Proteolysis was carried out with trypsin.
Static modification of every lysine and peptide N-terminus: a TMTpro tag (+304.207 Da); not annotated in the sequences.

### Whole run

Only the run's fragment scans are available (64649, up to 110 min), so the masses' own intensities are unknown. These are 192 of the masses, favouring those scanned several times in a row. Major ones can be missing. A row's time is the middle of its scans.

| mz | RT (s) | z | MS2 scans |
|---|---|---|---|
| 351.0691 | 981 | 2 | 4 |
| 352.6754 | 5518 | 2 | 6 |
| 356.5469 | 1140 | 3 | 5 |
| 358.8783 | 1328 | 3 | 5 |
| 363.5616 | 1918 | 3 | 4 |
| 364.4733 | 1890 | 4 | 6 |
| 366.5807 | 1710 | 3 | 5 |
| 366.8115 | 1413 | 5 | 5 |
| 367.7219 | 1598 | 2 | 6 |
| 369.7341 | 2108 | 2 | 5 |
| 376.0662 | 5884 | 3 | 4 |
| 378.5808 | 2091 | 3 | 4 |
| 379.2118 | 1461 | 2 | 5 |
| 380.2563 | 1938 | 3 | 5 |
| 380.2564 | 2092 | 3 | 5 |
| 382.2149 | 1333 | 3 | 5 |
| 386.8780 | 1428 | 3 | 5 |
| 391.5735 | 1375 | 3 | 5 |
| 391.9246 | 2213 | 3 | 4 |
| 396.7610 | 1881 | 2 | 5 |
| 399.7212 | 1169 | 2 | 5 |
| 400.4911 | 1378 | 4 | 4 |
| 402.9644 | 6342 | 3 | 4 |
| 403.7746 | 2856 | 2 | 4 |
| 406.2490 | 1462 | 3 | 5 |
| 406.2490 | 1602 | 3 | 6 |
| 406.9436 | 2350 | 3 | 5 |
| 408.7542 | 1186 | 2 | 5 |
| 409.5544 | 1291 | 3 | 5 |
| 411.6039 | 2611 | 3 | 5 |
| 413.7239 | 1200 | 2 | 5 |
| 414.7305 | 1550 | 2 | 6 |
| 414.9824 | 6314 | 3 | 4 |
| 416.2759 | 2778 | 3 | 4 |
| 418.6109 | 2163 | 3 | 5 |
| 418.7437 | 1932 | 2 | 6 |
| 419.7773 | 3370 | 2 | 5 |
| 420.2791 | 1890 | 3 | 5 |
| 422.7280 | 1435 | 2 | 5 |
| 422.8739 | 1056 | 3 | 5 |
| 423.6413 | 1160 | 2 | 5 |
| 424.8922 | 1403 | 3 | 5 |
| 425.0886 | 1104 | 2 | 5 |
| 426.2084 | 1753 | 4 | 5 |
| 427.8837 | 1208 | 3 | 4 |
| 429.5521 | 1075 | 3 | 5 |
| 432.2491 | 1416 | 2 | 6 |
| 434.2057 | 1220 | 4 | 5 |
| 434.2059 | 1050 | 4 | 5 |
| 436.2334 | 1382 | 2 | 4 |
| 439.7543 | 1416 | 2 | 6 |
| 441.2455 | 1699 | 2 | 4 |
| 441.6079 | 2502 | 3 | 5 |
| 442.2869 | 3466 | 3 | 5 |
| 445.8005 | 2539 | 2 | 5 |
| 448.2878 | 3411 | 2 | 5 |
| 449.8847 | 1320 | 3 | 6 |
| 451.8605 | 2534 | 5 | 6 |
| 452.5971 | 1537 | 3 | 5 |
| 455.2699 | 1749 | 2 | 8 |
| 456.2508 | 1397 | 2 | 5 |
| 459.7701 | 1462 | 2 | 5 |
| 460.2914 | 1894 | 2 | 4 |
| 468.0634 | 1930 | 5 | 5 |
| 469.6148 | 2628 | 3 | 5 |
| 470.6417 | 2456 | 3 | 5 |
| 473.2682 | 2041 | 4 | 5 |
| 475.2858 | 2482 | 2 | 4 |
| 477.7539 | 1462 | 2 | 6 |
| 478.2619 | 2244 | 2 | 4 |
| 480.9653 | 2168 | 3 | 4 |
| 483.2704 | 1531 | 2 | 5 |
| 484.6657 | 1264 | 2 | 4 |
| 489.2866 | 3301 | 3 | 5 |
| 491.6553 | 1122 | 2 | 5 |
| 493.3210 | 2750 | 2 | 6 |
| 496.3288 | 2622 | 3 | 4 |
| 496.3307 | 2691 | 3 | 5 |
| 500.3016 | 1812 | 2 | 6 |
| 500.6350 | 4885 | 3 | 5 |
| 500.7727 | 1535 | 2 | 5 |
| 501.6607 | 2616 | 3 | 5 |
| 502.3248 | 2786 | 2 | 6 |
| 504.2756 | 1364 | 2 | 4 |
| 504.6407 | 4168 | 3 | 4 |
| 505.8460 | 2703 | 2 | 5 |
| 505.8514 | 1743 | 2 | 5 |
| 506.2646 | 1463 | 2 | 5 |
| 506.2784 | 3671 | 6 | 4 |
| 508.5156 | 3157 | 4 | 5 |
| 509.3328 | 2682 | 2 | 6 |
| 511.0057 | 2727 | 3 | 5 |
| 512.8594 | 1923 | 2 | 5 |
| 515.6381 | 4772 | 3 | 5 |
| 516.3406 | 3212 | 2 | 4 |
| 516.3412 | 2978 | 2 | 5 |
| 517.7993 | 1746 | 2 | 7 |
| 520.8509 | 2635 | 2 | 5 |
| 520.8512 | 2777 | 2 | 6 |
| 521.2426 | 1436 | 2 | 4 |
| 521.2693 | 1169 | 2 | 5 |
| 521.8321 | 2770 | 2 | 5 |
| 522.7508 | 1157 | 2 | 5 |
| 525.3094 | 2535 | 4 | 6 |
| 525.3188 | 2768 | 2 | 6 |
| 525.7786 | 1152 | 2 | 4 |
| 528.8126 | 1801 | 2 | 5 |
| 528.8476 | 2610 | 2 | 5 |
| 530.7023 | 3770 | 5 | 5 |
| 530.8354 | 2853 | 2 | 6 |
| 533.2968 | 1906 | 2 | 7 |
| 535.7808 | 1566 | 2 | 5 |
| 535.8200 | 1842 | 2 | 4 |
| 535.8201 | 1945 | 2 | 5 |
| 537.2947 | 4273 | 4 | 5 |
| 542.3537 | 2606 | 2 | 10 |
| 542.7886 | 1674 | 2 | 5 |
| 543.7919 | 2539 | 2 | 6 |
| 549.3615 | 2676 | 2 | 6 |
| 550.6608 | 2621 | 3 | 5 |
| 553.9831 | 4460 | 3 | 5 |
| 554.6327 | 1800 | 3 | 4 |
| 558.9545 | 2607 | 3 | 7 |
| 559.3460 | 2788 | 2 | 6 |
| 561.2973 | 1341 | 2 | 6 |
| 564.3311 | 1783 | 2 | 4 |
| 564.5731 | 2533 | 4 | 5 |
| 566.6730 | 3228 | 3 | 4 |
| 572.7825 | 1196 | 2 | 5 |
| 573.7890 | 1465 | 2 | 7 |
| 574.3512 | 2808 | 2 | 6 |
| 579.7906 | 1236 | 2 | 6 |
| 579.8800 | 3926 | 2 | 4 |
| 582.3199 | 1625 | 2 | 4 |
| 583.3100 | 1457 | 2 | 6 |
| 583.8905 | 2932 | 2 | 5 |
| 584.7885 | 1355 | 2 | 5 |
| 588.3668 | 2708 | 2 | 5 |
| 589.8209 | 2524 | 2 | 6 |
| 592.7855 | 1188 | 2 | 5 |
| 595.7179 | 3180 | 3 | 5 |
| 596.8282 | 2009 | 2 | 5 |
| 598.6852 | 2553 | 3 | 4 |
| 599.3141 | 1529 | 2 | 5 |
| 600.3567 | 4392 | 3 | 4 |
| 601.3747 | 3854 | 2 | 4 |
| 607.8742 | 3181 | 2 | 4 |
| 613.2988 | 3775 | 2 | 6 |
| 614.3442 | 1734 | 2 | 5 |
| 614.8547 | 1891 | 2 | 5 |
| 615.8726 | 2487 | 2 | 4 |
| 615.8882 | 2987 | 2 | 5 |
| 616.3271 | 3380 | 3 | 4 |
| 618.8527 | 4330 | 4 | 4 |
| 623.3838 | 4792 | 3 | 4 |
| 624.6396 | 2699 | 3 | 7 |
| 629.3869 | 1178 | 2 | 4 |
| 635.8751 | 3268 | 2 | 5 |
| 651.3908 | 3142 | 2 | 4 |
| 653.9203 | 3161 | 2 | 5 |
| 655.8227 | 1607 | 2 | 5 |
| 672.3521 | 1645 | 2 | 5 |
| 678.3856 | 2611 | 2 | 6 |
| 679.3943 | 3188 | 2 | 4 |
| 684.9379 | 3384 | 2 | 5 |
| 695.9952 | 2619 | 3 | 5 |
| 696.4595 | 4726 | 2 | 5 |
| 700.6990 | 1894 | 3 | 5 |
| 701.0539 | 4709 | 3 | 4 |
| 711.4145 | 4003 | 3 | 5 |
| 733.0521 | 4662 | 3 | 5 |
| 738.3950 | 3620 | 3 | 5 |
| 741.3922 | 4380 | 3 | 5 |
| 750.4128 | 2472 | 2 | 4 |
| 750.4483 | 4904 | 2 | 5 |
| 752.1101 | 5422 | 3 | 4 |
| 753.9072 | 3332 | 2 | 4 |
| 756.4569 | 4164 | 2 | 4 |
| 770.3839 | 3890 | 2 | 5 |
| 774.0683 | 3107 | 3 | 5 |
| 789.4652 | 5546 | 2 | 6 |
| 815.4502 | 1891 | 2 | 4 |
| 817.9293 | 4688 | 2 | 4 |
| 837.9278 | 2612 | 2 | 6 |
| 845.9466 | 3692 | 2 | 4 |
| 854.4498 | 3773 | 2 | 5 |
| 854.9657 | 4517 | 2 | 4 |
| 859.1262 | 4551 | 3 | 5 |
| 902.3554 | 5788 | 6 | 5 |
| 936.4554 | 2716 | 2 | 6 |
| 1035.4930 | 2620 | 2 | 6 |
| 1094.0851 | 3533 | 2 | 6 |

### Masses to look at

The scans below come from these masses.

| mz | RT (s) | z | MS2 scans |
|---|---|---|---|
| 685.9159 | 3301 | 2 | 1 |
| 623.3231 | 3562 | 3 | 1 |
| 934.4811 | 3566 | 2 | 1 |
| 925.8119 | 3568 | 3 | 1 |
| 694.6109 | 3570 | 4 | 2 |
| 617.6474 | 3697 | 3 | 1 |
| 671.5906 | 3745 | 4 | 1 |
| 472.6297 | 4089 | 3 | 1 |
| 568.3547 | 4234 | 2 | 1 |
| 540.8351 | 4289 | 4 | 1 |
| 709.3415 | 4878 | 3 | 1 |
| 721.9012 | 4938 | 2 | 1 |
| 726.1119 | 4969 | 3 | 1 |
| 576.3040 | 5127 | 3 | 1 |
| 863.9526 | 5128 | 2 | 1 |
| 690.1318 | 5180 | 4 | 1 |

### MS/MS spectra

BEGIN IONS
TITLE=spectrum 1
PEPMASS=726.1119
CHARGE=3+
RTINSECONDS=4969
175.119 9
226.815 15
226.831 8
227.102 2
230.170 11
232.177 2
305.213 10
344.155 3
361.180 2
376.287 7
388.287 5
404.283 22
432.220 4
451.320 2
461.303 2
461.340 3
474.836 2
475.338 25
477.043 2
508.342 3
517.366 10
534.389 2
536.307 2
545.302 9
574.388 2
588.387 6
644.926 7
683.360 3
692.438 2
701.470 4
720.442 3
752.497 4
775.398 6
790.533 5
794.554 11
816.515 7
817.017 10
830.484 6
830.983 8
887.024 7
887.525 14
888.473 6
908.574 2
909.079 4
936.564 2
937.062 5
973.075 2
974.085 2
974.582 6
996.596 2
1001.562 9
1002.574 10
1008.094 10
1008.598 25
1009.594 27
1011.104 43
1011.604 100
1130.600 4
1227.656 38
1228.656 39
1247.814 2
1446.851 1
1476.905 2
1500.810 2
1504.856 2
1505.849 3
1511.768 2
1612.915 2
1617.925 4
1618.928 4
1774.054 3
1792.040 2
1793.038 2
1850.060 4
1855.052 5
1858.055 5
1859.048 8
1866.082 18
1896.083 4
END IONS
Likeliest peptide: VLKPELLTEIAGER (near certain, 99%)
Fragment annotation: y1 at 175.119, y3 at 361.180, y4 at 432.220, y5 at 545.302, y7 at 775.398, y8 at 888.473, y9 at 1001.562, y10 at 1130.600, y11 at 1227.656, y12++ at 830.484, y13++ at 887.024, b1 at 404.283, b2 at 517.366, b3++ at 475.338, b5++ at 588.387, b6++ at 644.926, b7++ at 701.470, b9++ at 816.515, b11++ at 908.574, y3-NH3 at 344.155, a1 at 376.287, p-NH3+++ at 720.442, int PELLTE at 683.360, tag ion at 305.213, b9++ 13C at 817.017, y12++ 13C at 830.983, y13++ 13C at 887.525, b11++ 13C at 909.079, y9 13C at 1002.574, y11 13C at 1228.656

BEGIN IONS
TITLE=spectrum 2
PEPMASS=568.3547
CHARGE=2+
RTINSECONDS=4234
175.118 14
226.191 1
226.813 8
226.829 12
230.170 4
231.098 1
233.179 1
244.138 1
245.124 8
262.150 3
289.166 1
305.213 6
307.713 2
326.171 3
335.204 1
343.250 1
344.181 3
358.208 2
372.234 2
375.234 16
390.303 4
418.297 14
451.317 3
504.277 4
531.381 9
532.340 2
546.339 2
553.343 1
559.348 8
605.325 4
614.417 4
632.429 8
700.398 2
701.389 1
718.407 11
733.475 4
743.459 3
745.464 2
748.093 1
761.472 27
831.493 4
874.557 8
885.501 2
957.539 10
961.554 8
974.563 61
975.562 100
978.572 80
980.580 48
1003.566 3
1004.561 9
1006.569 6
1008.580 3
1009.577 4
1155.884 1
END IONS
Likeliest peptide: LLTELSR (very likely, 95%)
Fragment annotation: y1 at 175.118, y2 at 262.150, y3 at 375.234, y4 at 504.277, y5 at 605.325, y6 at 718.407, b1 at 418.297, b2 at 531.381, b3 at 632.429, b4 at 761.472, b5 at 874.557, y2-H2O at 244.138, y2-NH3 at 245.124, y3-NH3 at 358.208, y6-H2O at 700.398, b3-H2O at 614.417, b4-H2O at 743.459, a1 at 390.303, a4 at 733.475, p-H2O++ at 559.348, int LTE-H2O at 326.171, int LTE at 344.181, tag ion at 305.213

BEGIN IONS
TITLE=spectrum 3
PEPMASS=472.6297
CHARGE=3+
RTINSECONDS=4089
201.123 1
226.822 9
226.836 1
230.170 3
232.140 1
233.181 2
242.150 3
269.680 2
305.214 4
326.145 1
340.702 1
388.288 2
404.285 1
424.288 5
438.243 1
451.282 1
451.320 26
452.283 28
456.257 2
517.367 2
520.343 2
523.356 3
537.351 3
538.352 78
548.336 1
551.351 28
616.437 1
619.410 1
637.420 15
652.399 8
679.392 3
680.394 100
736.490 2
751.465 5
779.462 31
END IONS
Likeliest peptide: FVEVVSK (near certain, 99%)
Fragment annotation: y1 at 451.320, y2 at 538.352, y2++ at 269.680, y3 at 637.420, y4 at 736.490, b1 at 452.283, b2 at 551.351, b3 at 680.394, b4 at 779.462, y2-H2O at 520.343, y3-H2O at 619.410, a1 at 424.288, a2 at 523.356, a3 at 652.399, a4 at 751.465, tag ion at 305.214

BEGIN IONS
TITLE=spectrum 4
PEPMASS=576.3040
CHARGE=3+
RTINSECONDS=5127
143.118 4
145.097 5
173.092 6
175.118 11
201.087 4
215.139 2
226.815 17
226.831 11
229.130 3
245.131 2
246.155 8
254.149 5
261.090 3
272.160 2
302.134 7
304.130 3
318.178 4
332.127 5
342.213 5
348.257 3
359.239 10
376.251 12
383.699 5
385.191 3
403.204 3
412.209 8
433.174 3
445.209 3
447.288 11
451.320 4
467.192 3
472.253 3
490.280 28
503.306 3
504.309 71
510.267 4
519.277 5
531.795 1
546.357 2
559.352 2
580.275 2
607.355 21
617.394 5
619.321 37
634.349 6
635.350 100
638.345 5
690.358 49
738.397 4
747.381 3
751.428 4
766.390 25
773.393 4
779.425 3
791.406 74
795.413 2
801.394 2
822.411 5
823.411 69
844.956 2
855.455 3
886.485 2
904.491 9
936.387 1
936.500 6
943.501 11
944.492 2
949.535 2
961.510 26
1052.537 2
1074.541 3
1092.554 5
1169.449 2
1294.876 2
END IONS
Likeliest peptide: AAGMMGLTAEMLAR (near certain, 99%)
Fragment annotation: y1 at 175.118, y2 at 246.155, y3 at 359.239, y4 at 490.280, y5 at 619.321, y6 at 690.358, y7 at 791.406, y8 at 904.491, y9 at 961.510, y10 at 1092.554, b1 at 376.251, b2 at 447.288, b3 at 504.309, b4 at 635.350, b5 at 766.390, b6 at 823.411, b7 at 936.500, y2-NH3 at 229.130, y3-NH3 at 342.213, y7-H2O at 773.393, y8-H2O at 886.485, y9-H2O at 943.501, y9-NH3 at 944.492, y9-H2O++ at 472.253, y10-H2O at 1074.541, a1 at 348.257, a4 at 607.355, a5 at 738.397, a6 at 795.413, int TA-CO at 145.097, int TA at 173.092, int AE at 201.087, int LT at 215.139, int ML at 245.131, int GLT-H2O at 254.149, int EM at 261.090, int GLT at 272.160, int TAE at 302.134, int AEM at 332.127, int TAEM at 433.174, int AEML at 445.209

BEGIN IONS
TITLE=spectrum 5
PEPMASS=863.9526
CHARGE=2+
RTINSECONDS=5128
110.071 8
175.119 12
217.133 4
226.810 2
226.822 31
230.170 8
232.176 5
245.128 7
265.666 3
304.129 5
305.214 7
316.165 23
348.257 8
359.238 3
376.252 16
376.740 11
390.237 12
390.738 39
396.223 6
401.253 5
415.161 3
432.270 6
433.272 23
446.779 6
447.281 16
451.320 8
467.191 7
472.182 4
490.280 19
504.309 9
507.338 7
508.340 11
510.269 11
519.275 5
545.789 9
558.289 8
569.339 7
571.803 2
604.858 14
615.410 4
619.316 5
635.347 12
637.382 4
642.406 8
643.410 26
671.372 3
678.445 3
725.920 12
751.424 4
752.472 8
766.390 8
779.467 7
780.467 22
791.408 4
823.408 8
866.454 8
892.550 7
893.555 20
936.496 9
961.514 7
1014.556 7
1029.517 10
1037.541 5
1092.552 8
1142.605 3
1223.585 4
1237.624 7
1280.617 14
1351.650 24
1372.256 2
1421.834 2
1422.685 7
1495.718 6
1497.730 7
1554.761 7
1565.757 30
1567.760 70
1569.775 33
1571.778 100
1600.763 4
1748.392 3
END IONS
Same neutral mass as scan 4, at another charge and at about the same time. Recurring here: that scan's b7, y1, y3, y4, y5, y7, y9 and y10.
Likeliest peptide: AAGMMGLTAEMLAR (near certain, 99%)
Fragment annotation: y1 at 175.119, y3 at 359.238, y4 at 490.280, y5 at 619.316, y7 at 791.408, y9 at 961.514, y10 at 1092.552, y11 at 1223.585, y12 at 1280.617, y13 at 1351.650, b1 at 376.252, b2 at 447.281, b3 at 504.309, b4 at 635.347, b5 at 766.390, b6 at 823.408, b7 at 936.496, b8 at 1037.541, b10 at 1237.624, a1 at 348.257, tag ion at 305.214
Probably co-isolated: QPLHIPFAIELYDNEGK, 3+, precursor 864.82. Ions: y1 at 451.320, y2 at 508.340, y3 at 637.382, b3 at 643.410, y4 at 751.424, b4 at 780.467, y5 at 866.454, b5 at 893.555, y6 at 1029.517, y7 at 1142.605

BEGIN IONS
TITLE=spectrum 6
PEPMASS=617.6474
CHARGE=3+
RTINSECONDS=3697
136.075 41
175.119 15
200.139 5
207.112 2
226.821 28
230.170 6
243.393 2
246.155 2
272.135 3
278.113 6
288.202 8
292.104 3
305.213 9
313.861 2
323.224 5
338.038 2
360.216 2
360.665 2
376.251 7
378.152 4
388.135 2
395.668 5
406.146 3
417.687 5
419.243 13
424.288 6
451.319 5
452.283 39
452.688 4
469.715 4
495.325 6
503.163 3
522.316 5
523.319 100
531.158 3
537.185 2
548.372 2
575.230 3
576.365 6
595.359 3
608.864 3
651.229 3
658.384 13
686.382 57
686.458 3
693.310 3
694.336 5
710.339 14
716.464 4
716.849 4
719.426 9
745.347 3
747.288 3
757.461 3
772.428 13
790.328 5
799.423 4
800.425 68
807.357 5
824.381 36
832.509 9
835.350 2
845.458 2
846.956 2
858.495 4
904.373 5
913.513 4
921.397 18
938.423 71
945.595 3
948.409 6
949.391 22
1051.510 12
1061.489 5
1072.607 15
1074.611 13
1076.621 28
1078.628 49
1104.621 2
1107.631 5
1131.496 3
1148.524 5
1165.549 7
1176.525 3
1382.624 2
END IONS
Likeliest peptide: FAYNINNN(-nh3)GHMLR (likely, 70%)
Fragment annotation: y1 at 175.119, y2 at 288.202, y3 at 419.243, y6 at 710.339, y7 at 824.381, y8 at 938.423, y8++ at 469.715, y9 at 1051.510, y10 at 1165.549, b1 at 452.283, b2 at 523.319, b3 at 686.382, b4 at 800.425, b5 at 913.513, b10++ at 716.849, y6-NH3 at 693.310, y7-NH3 at 807.357, y8-NH3 at 921.397, y10-NH3 at 1148.524, y12-NH3 at 1382.624, a1 at 424.288, a2 at 495.325, a3 at 658.384, a4 at 772.428, int YN at 278.113, int N(-nh3)GH at 292.104, int NN(-nh3)GH at 406.146, imm(Y) at 136.075, tag ion at 305.213

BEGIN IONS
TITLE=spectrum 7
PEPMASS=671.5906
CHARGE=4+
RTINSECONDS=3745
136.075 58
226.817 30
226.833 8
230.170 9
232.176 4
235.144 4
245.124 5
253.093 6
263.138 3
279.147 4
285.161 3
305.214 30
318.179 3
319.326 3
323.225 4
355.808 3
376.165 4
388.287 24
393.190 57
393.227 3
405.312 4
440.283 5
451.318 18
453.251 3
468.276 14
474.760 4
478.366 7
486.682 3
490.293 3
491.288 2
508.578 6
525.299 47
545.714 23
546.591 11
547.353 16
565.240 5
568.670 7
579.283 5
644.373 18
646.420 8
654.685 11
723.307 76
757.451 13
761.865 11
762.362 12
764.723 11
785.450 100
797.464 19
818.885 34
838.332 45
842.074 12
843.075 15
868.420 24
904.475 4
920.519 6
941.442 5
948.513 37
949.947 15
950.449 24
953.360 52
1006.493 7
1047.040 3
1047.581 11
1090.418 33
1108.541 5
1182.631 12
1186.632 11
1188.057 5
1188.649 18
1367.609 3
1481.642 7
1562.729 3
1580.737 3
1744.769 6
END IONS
Likeliest peptide: YGFIYVNKHDDGTGDMSR (near certain, 99%)
Fragment annotation: y3 at 393.190, y5 at 565.240, y7 at 723.307, y8 at 838.332, y9 at 953.360, y10 at 1090.418, y10++ at 545.714, y11++ at 761.865, y12++ at 818.885, y13++ at 868.420, y13+++ at 579.283, y14++ at 949.947, y15++ at 1006.493, y17++ at 1108.541, b1 at 468.276, b2 at 525.299, b4 at 785.450, b5 at 948.513, b6 at 1047.581, b8++ at 797.464, y2-NH3 at 245.124, y3-NH3 at 376.165, y14-NH3++ at 941.442, a1 at 440.283, a3 at 644.373, a4 at 757.451, a5 at 920.519, int YV-CO at 235.144, int HD at 253.093, int YV at 263.138, int GFI at 318.179, int NK at 547.353, int VNK at 646.420, imm(Y) at 136.075, tag ion at 305.214, y11++ 13C at 762.362, y14++ 13C at 950.449

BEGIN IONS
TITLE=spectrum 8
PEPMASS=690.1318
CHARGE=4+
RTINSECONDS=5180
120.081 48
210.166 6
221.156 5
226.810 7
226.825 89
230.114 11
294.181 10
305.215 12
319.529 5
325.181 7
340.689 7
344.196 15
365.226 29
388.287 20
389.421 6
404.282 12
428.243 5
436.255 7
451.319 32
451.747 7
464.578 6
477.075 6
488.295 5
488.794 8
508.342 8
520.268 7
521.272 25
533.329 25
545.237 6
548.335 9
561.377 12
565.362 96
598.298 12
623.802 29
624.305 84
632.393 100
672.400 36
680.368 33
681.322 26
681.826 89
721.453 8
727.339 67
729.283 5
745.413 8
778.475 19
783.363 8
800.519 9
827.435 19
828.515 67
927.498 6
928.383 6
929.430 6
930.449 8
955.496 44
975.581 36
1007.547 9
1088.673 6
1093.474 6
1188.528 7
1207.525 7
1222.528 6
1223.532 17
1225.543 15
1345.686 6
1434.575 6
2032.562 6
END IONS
Likeliest peptide: VEVPVFLTQASQFNDGGVNK (near certain, 99%)
Fragment annotation: y1 at 451.319, y2 at 565.362, y4 at 721.453, y5 at 778.475, y7 at 1007.547, b1 at 404.282, b2 at 533.329, b3 at 632.393, b5 at 828.515, b6 at 975.581, b7 at 1088.673, y2-NH3 at 548.335, a5 at 800.519, int PVF at 344.196, imm(F) at 120.081, tag ion at 305.215

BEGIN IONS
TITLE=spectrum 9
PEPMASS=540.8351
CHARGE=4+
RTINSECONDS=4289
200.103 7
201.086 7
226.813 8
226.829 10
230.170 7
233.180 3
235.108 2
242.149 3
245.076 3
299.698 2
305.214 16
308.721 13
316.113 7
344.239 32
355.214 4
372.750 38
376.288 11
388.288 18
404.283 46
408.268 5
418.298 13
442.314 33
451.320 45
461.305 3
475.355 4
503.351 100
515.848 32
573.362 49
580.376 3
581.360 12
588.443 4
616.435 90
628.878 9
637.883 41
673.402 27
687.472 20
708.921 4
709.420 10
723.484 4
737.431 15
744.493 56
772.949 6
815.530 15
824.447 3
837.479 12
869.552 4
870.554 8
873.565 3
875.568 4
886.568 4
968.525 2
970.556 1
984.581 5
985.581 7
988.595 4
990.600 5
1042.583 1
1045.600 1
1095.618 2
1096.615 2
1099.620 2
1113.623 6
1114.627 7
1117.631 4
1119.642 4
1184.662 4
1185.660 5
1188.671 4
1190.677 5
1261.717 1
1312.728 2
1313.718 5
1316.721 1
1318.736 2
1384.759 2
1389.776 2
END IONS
Likeliest peptide: VVLAGAAEDFKK (near certain, 99%)
Fragment annotation: y1 at 451.320, y2++ at 442.314, y3++ at 515.848, y4++ at 573.362, y5++ at 637.883, y6++ at 673.402, y7++ at 708.921, y8++ at 737.431, y9++ at 772.949, b1 at 404.283, b2 at 503.351, b3 at 616.435, b4 at 687.472, b5 at 744.493, b6 at 815.530, b7 at 886.568, y5-H2O++ at 628.878, a1 at 376.288, a2 at 475.355, a3 at 588.443, int AGA at 200.103, int AE at 201.086, int LAG at 242.149, int ED at 245.076, int AED at 316.113, int FK at 580.376, int EDFK at 824.447, tag ion at 305.214

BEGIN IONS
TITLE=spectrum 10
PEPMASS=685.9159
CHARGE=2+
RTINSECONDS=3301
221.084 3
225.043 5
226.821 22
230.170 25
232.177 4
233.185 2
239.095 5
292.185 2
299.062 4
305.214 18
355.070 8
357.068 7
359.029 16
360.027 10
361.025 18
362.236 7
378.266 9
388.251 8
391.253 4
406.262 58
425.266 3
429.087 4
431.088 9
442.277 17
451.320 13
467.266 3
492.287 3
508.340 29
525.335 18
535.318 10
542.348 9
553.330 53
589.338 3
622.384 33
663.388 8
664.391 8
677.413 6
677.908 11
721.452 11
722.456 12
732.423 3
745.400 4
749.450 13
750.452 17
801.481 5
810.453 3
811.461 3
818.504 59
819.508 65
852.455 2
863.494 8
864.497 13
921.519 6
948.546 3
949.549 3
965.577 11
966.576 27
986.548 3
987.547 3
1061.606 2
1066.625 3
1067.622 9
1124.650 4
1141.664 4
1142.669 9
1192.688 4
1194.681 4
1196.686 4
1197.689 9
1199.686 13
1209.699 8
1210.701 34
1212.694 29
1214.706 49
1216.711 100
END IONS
Likeliest peptide: TFPVNGK (near certain, 99%)
Fragment annotation: y1 at 451.320, y2 at 508.340, y3 at 622.384, y4 at 721.452, y5 at 818.504, y6 at 965.577, b1 at 406.262, b2 at 553.330, b4 at 749.450, b5 at 863.494, y5-NH3 at 801.481, y6-NH3 at 948.546, b2-H2O at 535.318, a1 at 378.266, a2 at 525.335, tag ion at 305.214, y6-NH3 13C at 949.549

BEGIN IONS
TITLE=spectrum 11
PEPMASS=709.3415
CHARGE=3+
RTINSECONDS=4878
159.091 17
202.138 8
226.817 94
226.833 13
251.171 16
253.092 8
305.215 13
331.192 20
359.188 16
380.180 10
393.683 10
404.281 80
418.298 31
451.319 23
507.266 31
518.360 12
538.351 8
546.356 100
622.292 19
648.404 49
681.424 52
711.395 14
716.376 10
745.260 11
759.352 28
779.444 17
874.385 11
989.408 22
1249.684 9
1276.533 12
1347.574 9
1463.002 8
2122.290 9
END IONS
Likeliest peptide: VPFMATWDDHDFGQR (near certain, 99%)
Fragment annotation: y4 at 507.266, y5 at 622.292, y6 at 759.352, y6++ at 380.180, y7 at 874.385, y8 at 989.408, y10 at 1276.533, y11 at 1347.574, b1 at 404.281, b3 at 648.404, b4 at 779.444, imm(W) at 159.091, tag ion at 305.215

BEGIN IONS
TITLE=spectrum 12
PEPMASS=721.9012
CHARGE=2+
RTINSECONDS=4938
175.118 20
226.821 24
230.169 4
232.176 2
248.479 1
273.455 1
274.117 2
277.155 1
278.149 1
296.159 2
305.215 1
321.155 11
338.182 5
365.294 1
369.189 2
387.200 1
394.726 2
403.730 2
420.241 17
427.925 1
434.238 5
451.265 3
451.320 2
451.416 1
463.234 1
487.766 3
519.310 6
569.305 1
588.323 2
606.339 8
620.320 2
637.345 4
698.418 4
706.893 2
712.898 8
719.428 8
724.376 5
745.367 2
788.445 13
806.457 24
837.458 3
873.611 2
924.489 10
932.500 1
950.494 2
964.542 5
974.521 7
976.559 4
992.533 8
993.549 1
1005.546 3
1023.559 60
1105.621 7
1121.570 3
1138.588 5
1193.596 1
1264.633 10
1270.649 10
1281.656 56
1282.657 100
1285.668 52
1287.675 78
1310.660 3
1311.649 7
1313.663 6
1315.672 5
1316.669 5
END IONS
Likeliest peptide: DVSLSWLYR (near certain, 99%)
Fragment annotation: y1 at 175.118, y2 at 338.182, y3 at 451.265, y4 at 637.345, y5 at 724.376, y6 at 837.458, y7 at 924.489, y8 at 1023.559, b1 at 420.241, b2 at 519.310, b3 at 606.339, b4 at 719.428, b5 at 806.457, b6 at 992.533, b7 at 1105.621, y2-NH3 at 321.155, y3-NH3 at 434.238, y4-NH3 at 620.320, y8-H2O at 1005.546, b5-H2O at 788.445, b6-H2O at 974.521, a6 at 964.542, p-H2O++ at 712.898, int LSW-H2O at 369.189, int LSW at 387.200, int WLY at 463.234, tag ion at 305.215

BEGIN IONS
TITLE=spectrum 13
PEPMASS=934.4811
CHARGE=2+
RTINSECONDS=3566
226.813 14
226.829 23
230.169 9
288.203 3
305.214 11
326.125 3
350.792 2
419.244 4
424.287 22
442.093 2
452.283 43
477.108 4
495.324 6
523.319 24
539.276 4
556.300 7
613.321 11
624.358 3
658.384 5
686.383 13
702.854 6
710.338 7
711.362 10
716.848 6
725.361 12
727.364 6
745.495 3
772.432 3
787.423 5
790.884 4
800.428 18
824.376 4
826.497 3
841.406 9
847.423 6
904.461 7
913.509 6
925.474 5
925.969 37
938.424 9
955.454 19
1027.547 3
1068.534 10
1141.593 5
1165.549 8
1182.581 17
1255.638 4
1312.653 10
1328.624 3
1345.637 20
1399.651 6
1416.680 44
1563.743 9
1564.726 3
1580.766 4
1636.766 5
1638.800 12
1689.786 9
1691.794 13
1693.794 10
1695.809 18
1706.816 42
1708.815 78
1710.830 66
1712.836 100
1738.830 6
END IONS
Likeliest peptide: FAYNINNNGHMLR (near certain, 99%)
Fragment annotation: y2 at 288.203, y3 at 419.244, y4 at 556.300, y5 at 613.321, y6 at 727.364, y7 at 841.406, y8 at 955.454, y9 at 1068.534, y10 at 1182.581, y11 at 1345.637, y12 at 1416.680, b1 at 452.283, b2 at 523.319, b3 at 686.383, b4 at 800.428, b5 at 913.509, b6 at 1027.547, b7 at 1141.593, b8 at 1255.638, b9 at 1312.653, b10++ at 725.361, b11 at 1580.766, b11++ at 790.884, b12++ at 847.423, y4-NH3 at 539.276, y6-NH3 at 710.338, y7-NH3 at 824.376, y8-NH3 at 938.424, y10-NH3 at 1165.549, y11-NH3 at 1328.624, y12-NH3 at 1399.651, b10-NH3++ at 716.848, b11-NH3 at 1563.743, a1 at 424.287, a2 at 495.324, a3 at 658.384, a4 at 772.432, p-H2O++ at 925.474, p-NH3++ at 925.969, tag ion at 305.214

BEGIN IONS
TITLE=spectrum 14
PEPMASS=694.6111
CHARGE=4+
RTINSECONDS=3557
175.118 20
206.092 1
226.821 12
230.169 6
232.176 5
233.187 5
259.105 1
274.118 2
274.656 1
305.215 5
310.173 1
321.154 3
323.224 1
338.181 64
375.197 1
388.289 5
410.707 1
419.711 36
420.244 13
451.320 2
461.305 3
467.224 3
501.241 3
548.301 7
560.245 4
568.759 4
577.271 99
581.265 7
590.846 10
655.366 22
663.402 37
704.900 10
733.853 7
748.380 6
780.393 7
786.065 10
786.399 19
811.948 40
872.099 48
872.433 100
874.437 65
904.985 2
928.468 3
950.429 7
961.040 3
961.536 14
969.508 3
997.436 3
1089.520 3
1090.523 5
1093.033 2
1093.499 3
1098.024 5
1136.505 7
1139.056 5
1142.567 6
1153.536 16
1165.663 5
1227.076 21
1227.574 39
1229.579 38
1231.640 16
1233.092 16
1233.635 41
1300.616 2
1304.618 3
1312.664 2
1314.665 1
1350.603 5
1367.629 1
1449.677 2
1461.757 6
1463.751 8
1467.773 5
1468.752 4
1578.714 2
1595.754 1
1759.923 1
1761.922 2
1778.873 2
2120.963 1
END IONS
Likeliest peptide: DQAEKEVVDWETRNEYR (near certain, 99%)
Fragment annotation: y1 at 175.118, y2 at 338.181, y3 at 467.224, y4 at 581.265, y6++ at 419.711, y8 at 1153.536, y8++ at 577.271, y10 at 1367.629, y11++ at 733.853, y12 at 1595.754, y16+++ at 786.065, b1 at 420.244, b2 at 548.301, b4 at 748.380, b5++ at 590.846, b6++ at 655.366, b7++ at 704.900, b9++ at 811.948, b10++ at 904.985, b11++ at 969.508, y2-NH3 at 321.154, y6-H2O++ at 410.707, y7-NH3 at 950.429, y8-NH3 at 1136.505, y8-NH3++ at 568.759, y10-NH3 at 1350.603, y11-NH3 at 1449.677, y12-NH3 at 1578.714, int ETRN at 501.241, tag ion at 305.215, y16+++ 13C at 786.399

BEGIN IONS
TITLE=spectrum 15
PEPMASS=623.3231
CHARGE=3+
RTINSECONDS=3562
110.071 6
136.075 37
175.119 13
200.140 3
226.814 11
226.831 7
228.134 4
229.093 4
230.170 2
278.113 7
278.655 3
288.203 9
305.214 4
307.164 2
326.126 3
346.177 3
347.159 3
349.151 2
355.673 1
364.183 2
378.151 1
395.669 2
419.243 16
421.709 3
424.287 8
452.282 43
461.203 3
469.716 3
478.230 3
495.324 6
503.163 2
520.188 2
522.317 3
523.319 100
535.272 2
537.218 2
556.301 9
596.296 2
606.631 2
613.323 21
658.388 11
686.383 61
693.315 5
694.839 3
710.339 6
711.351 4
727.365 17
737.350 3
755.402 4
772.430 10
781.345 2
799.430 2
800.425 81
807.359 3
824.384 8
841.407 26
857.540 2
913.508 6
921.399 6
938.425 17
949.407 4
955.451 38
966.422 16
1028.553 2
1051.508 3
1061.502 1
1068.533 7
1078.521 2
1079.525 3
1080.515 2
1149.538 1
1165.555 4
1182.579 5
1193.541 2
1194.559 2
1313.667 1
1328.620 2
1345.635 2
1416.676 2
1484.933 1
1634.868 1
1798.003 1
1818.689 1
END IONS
The same neutral mass as scan 13, in a different charge state and at about the same time. The peaks in common include scan 13's y5, y6, y7, y8, y9, y10, y11 and y12.
Likeliest peptide: FAYNINNNGHMLR (near certain, 99%)
Fragment annotation: y1 at 175.119, y2 at 288.203, y3 at 419.243, y4 at 556.301, y4++ at 278.655, y5 at 613.323, y5++ at 307.164, y6 at 727.365, y6++ at 364.183, y7 at 841.407, y8 at 955.451, y8++ at 478.230, y9 at 1068.533, y10 at 1182.579, y11 at 1345.635, y12 at 1416.676, b1 at 452.282, b2 at 523.319, b3 at 686.383, b4 at 800.425, b5 at 913.508, y5-NH3 at 596.296, y6-NH3 at 710.339, y6-NH3++ at 355.673, y7-NH3 at 824.384, y8-NH3 at 938.425, y8-NH3++ at 469.716, y9-NH3 at 1051.508, y10-NH3 at 1165.555, y11-NH3 at 1328.620, a1 at 424.287, a2 at 495.324, a3 at 658.388, a4 at 772.430, int NI-CO at 200.140, int NI at 228.134, int NN at 229.093, int YN at 278.113, int GHM at 326.126, int AYN at 349.151, imm(H) at 110.071, imm(Y) at 136.075, tag ion at 305.214

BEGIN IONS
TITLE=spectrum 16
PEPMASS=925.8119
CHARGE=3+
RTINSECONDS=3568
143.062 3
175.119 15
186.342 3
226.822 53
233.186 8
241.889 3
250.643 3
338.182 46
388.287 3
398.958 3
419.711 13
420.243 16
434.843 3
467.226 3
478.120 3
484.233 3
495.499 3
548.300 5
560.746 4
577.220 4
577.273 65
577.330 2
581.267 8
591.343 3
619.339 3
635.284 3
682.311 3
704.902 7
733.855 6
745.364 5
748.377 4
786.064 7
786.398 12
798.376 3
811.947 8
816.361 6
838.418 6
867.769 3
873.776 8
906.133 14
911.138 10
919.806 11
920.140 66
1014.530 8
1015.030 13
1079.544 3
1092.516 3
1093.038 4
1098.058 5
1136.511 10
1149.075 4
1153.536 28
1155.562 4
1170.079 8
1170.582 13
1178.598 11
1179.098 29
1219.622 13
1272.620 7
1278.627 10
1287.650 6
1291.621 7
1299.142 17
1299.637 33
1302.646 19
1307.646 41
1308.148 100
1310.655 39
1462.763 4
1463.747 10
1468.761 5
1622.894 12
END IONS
The same neutral mass as scan 14, at another charge and at about the same time. Shared peaks include scan 14's y2, y3, y4, y6++, y8, y8++, y11++ and y16+++.
Likeliest peptide: DQAEKEVVDWETRNEYR (near certain, 99%)
Fragment annotation: y1 at 175.119, y2 at 338.182, y3 at 467.226, y4 at 581.267, y6 at 838.418, y6++ at 419.711, y7++ at 484.233, y8 at 1153.536, y8++ at 577.273, y11++ at 733.855, y12++ at 798.376, y13++ at 1014.530, y16++ at 1178.598, y16+++ at 786.064, b1 at 420.243, b2 at 548.300, b3 at 619.339, b4 at 748.377, b7++ at 704.902, b9 at 1622.894, b9++ at 811.947, b15++ at 1219.622, y8-NH3 at 1136.511, y16-NH3++ at 1170.079, a3 at 591.343, p-H2O+++ at 919.806, p-NH3+++ at 920.140, y16+++ 13C at 786.398, y13++ 13C at 1015.030, y16-NH3++ 13C at 1170.582, y16++ 13C at 1179.098

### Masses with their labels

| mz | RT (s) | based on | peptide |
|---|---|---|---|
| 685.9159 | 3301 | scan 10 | TFPVNGK |
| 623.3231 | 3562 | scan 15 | FAYNINNNGHMLR |
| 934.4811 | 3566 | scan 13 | FAYNINNNGHMLR |
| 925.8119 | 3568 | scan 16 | DQAEKEVVDWETRNEYR |
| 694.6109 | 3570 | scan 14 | DQAEKEVVDWETRNEYR |
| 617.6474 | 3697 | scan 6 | FAYNINNN(-nh3)GHMLR (uncertain) |
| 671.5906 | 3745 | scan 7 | YGFIYVNKHDDGTGDMSR |
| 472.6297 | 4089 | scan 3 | FVEVVSK |
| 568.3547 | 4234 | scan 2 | LLTELSR |
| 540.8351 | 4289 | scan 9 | VVLAGAAEDFKK |
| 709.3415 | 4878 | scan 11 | VPFMATWDDHDFGQR |
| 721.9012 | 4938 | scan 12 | DVSLSWLYR |
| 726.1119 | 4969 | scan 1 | VLKPELLTEIAGER |
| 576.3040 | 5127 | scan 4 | AAGMMGLTAEMLAR |
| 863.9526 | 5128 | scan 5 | AAGMMGLTAEMLAR |
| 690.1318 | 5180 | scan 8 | VEVPVFLTQASQFNDGGVNK |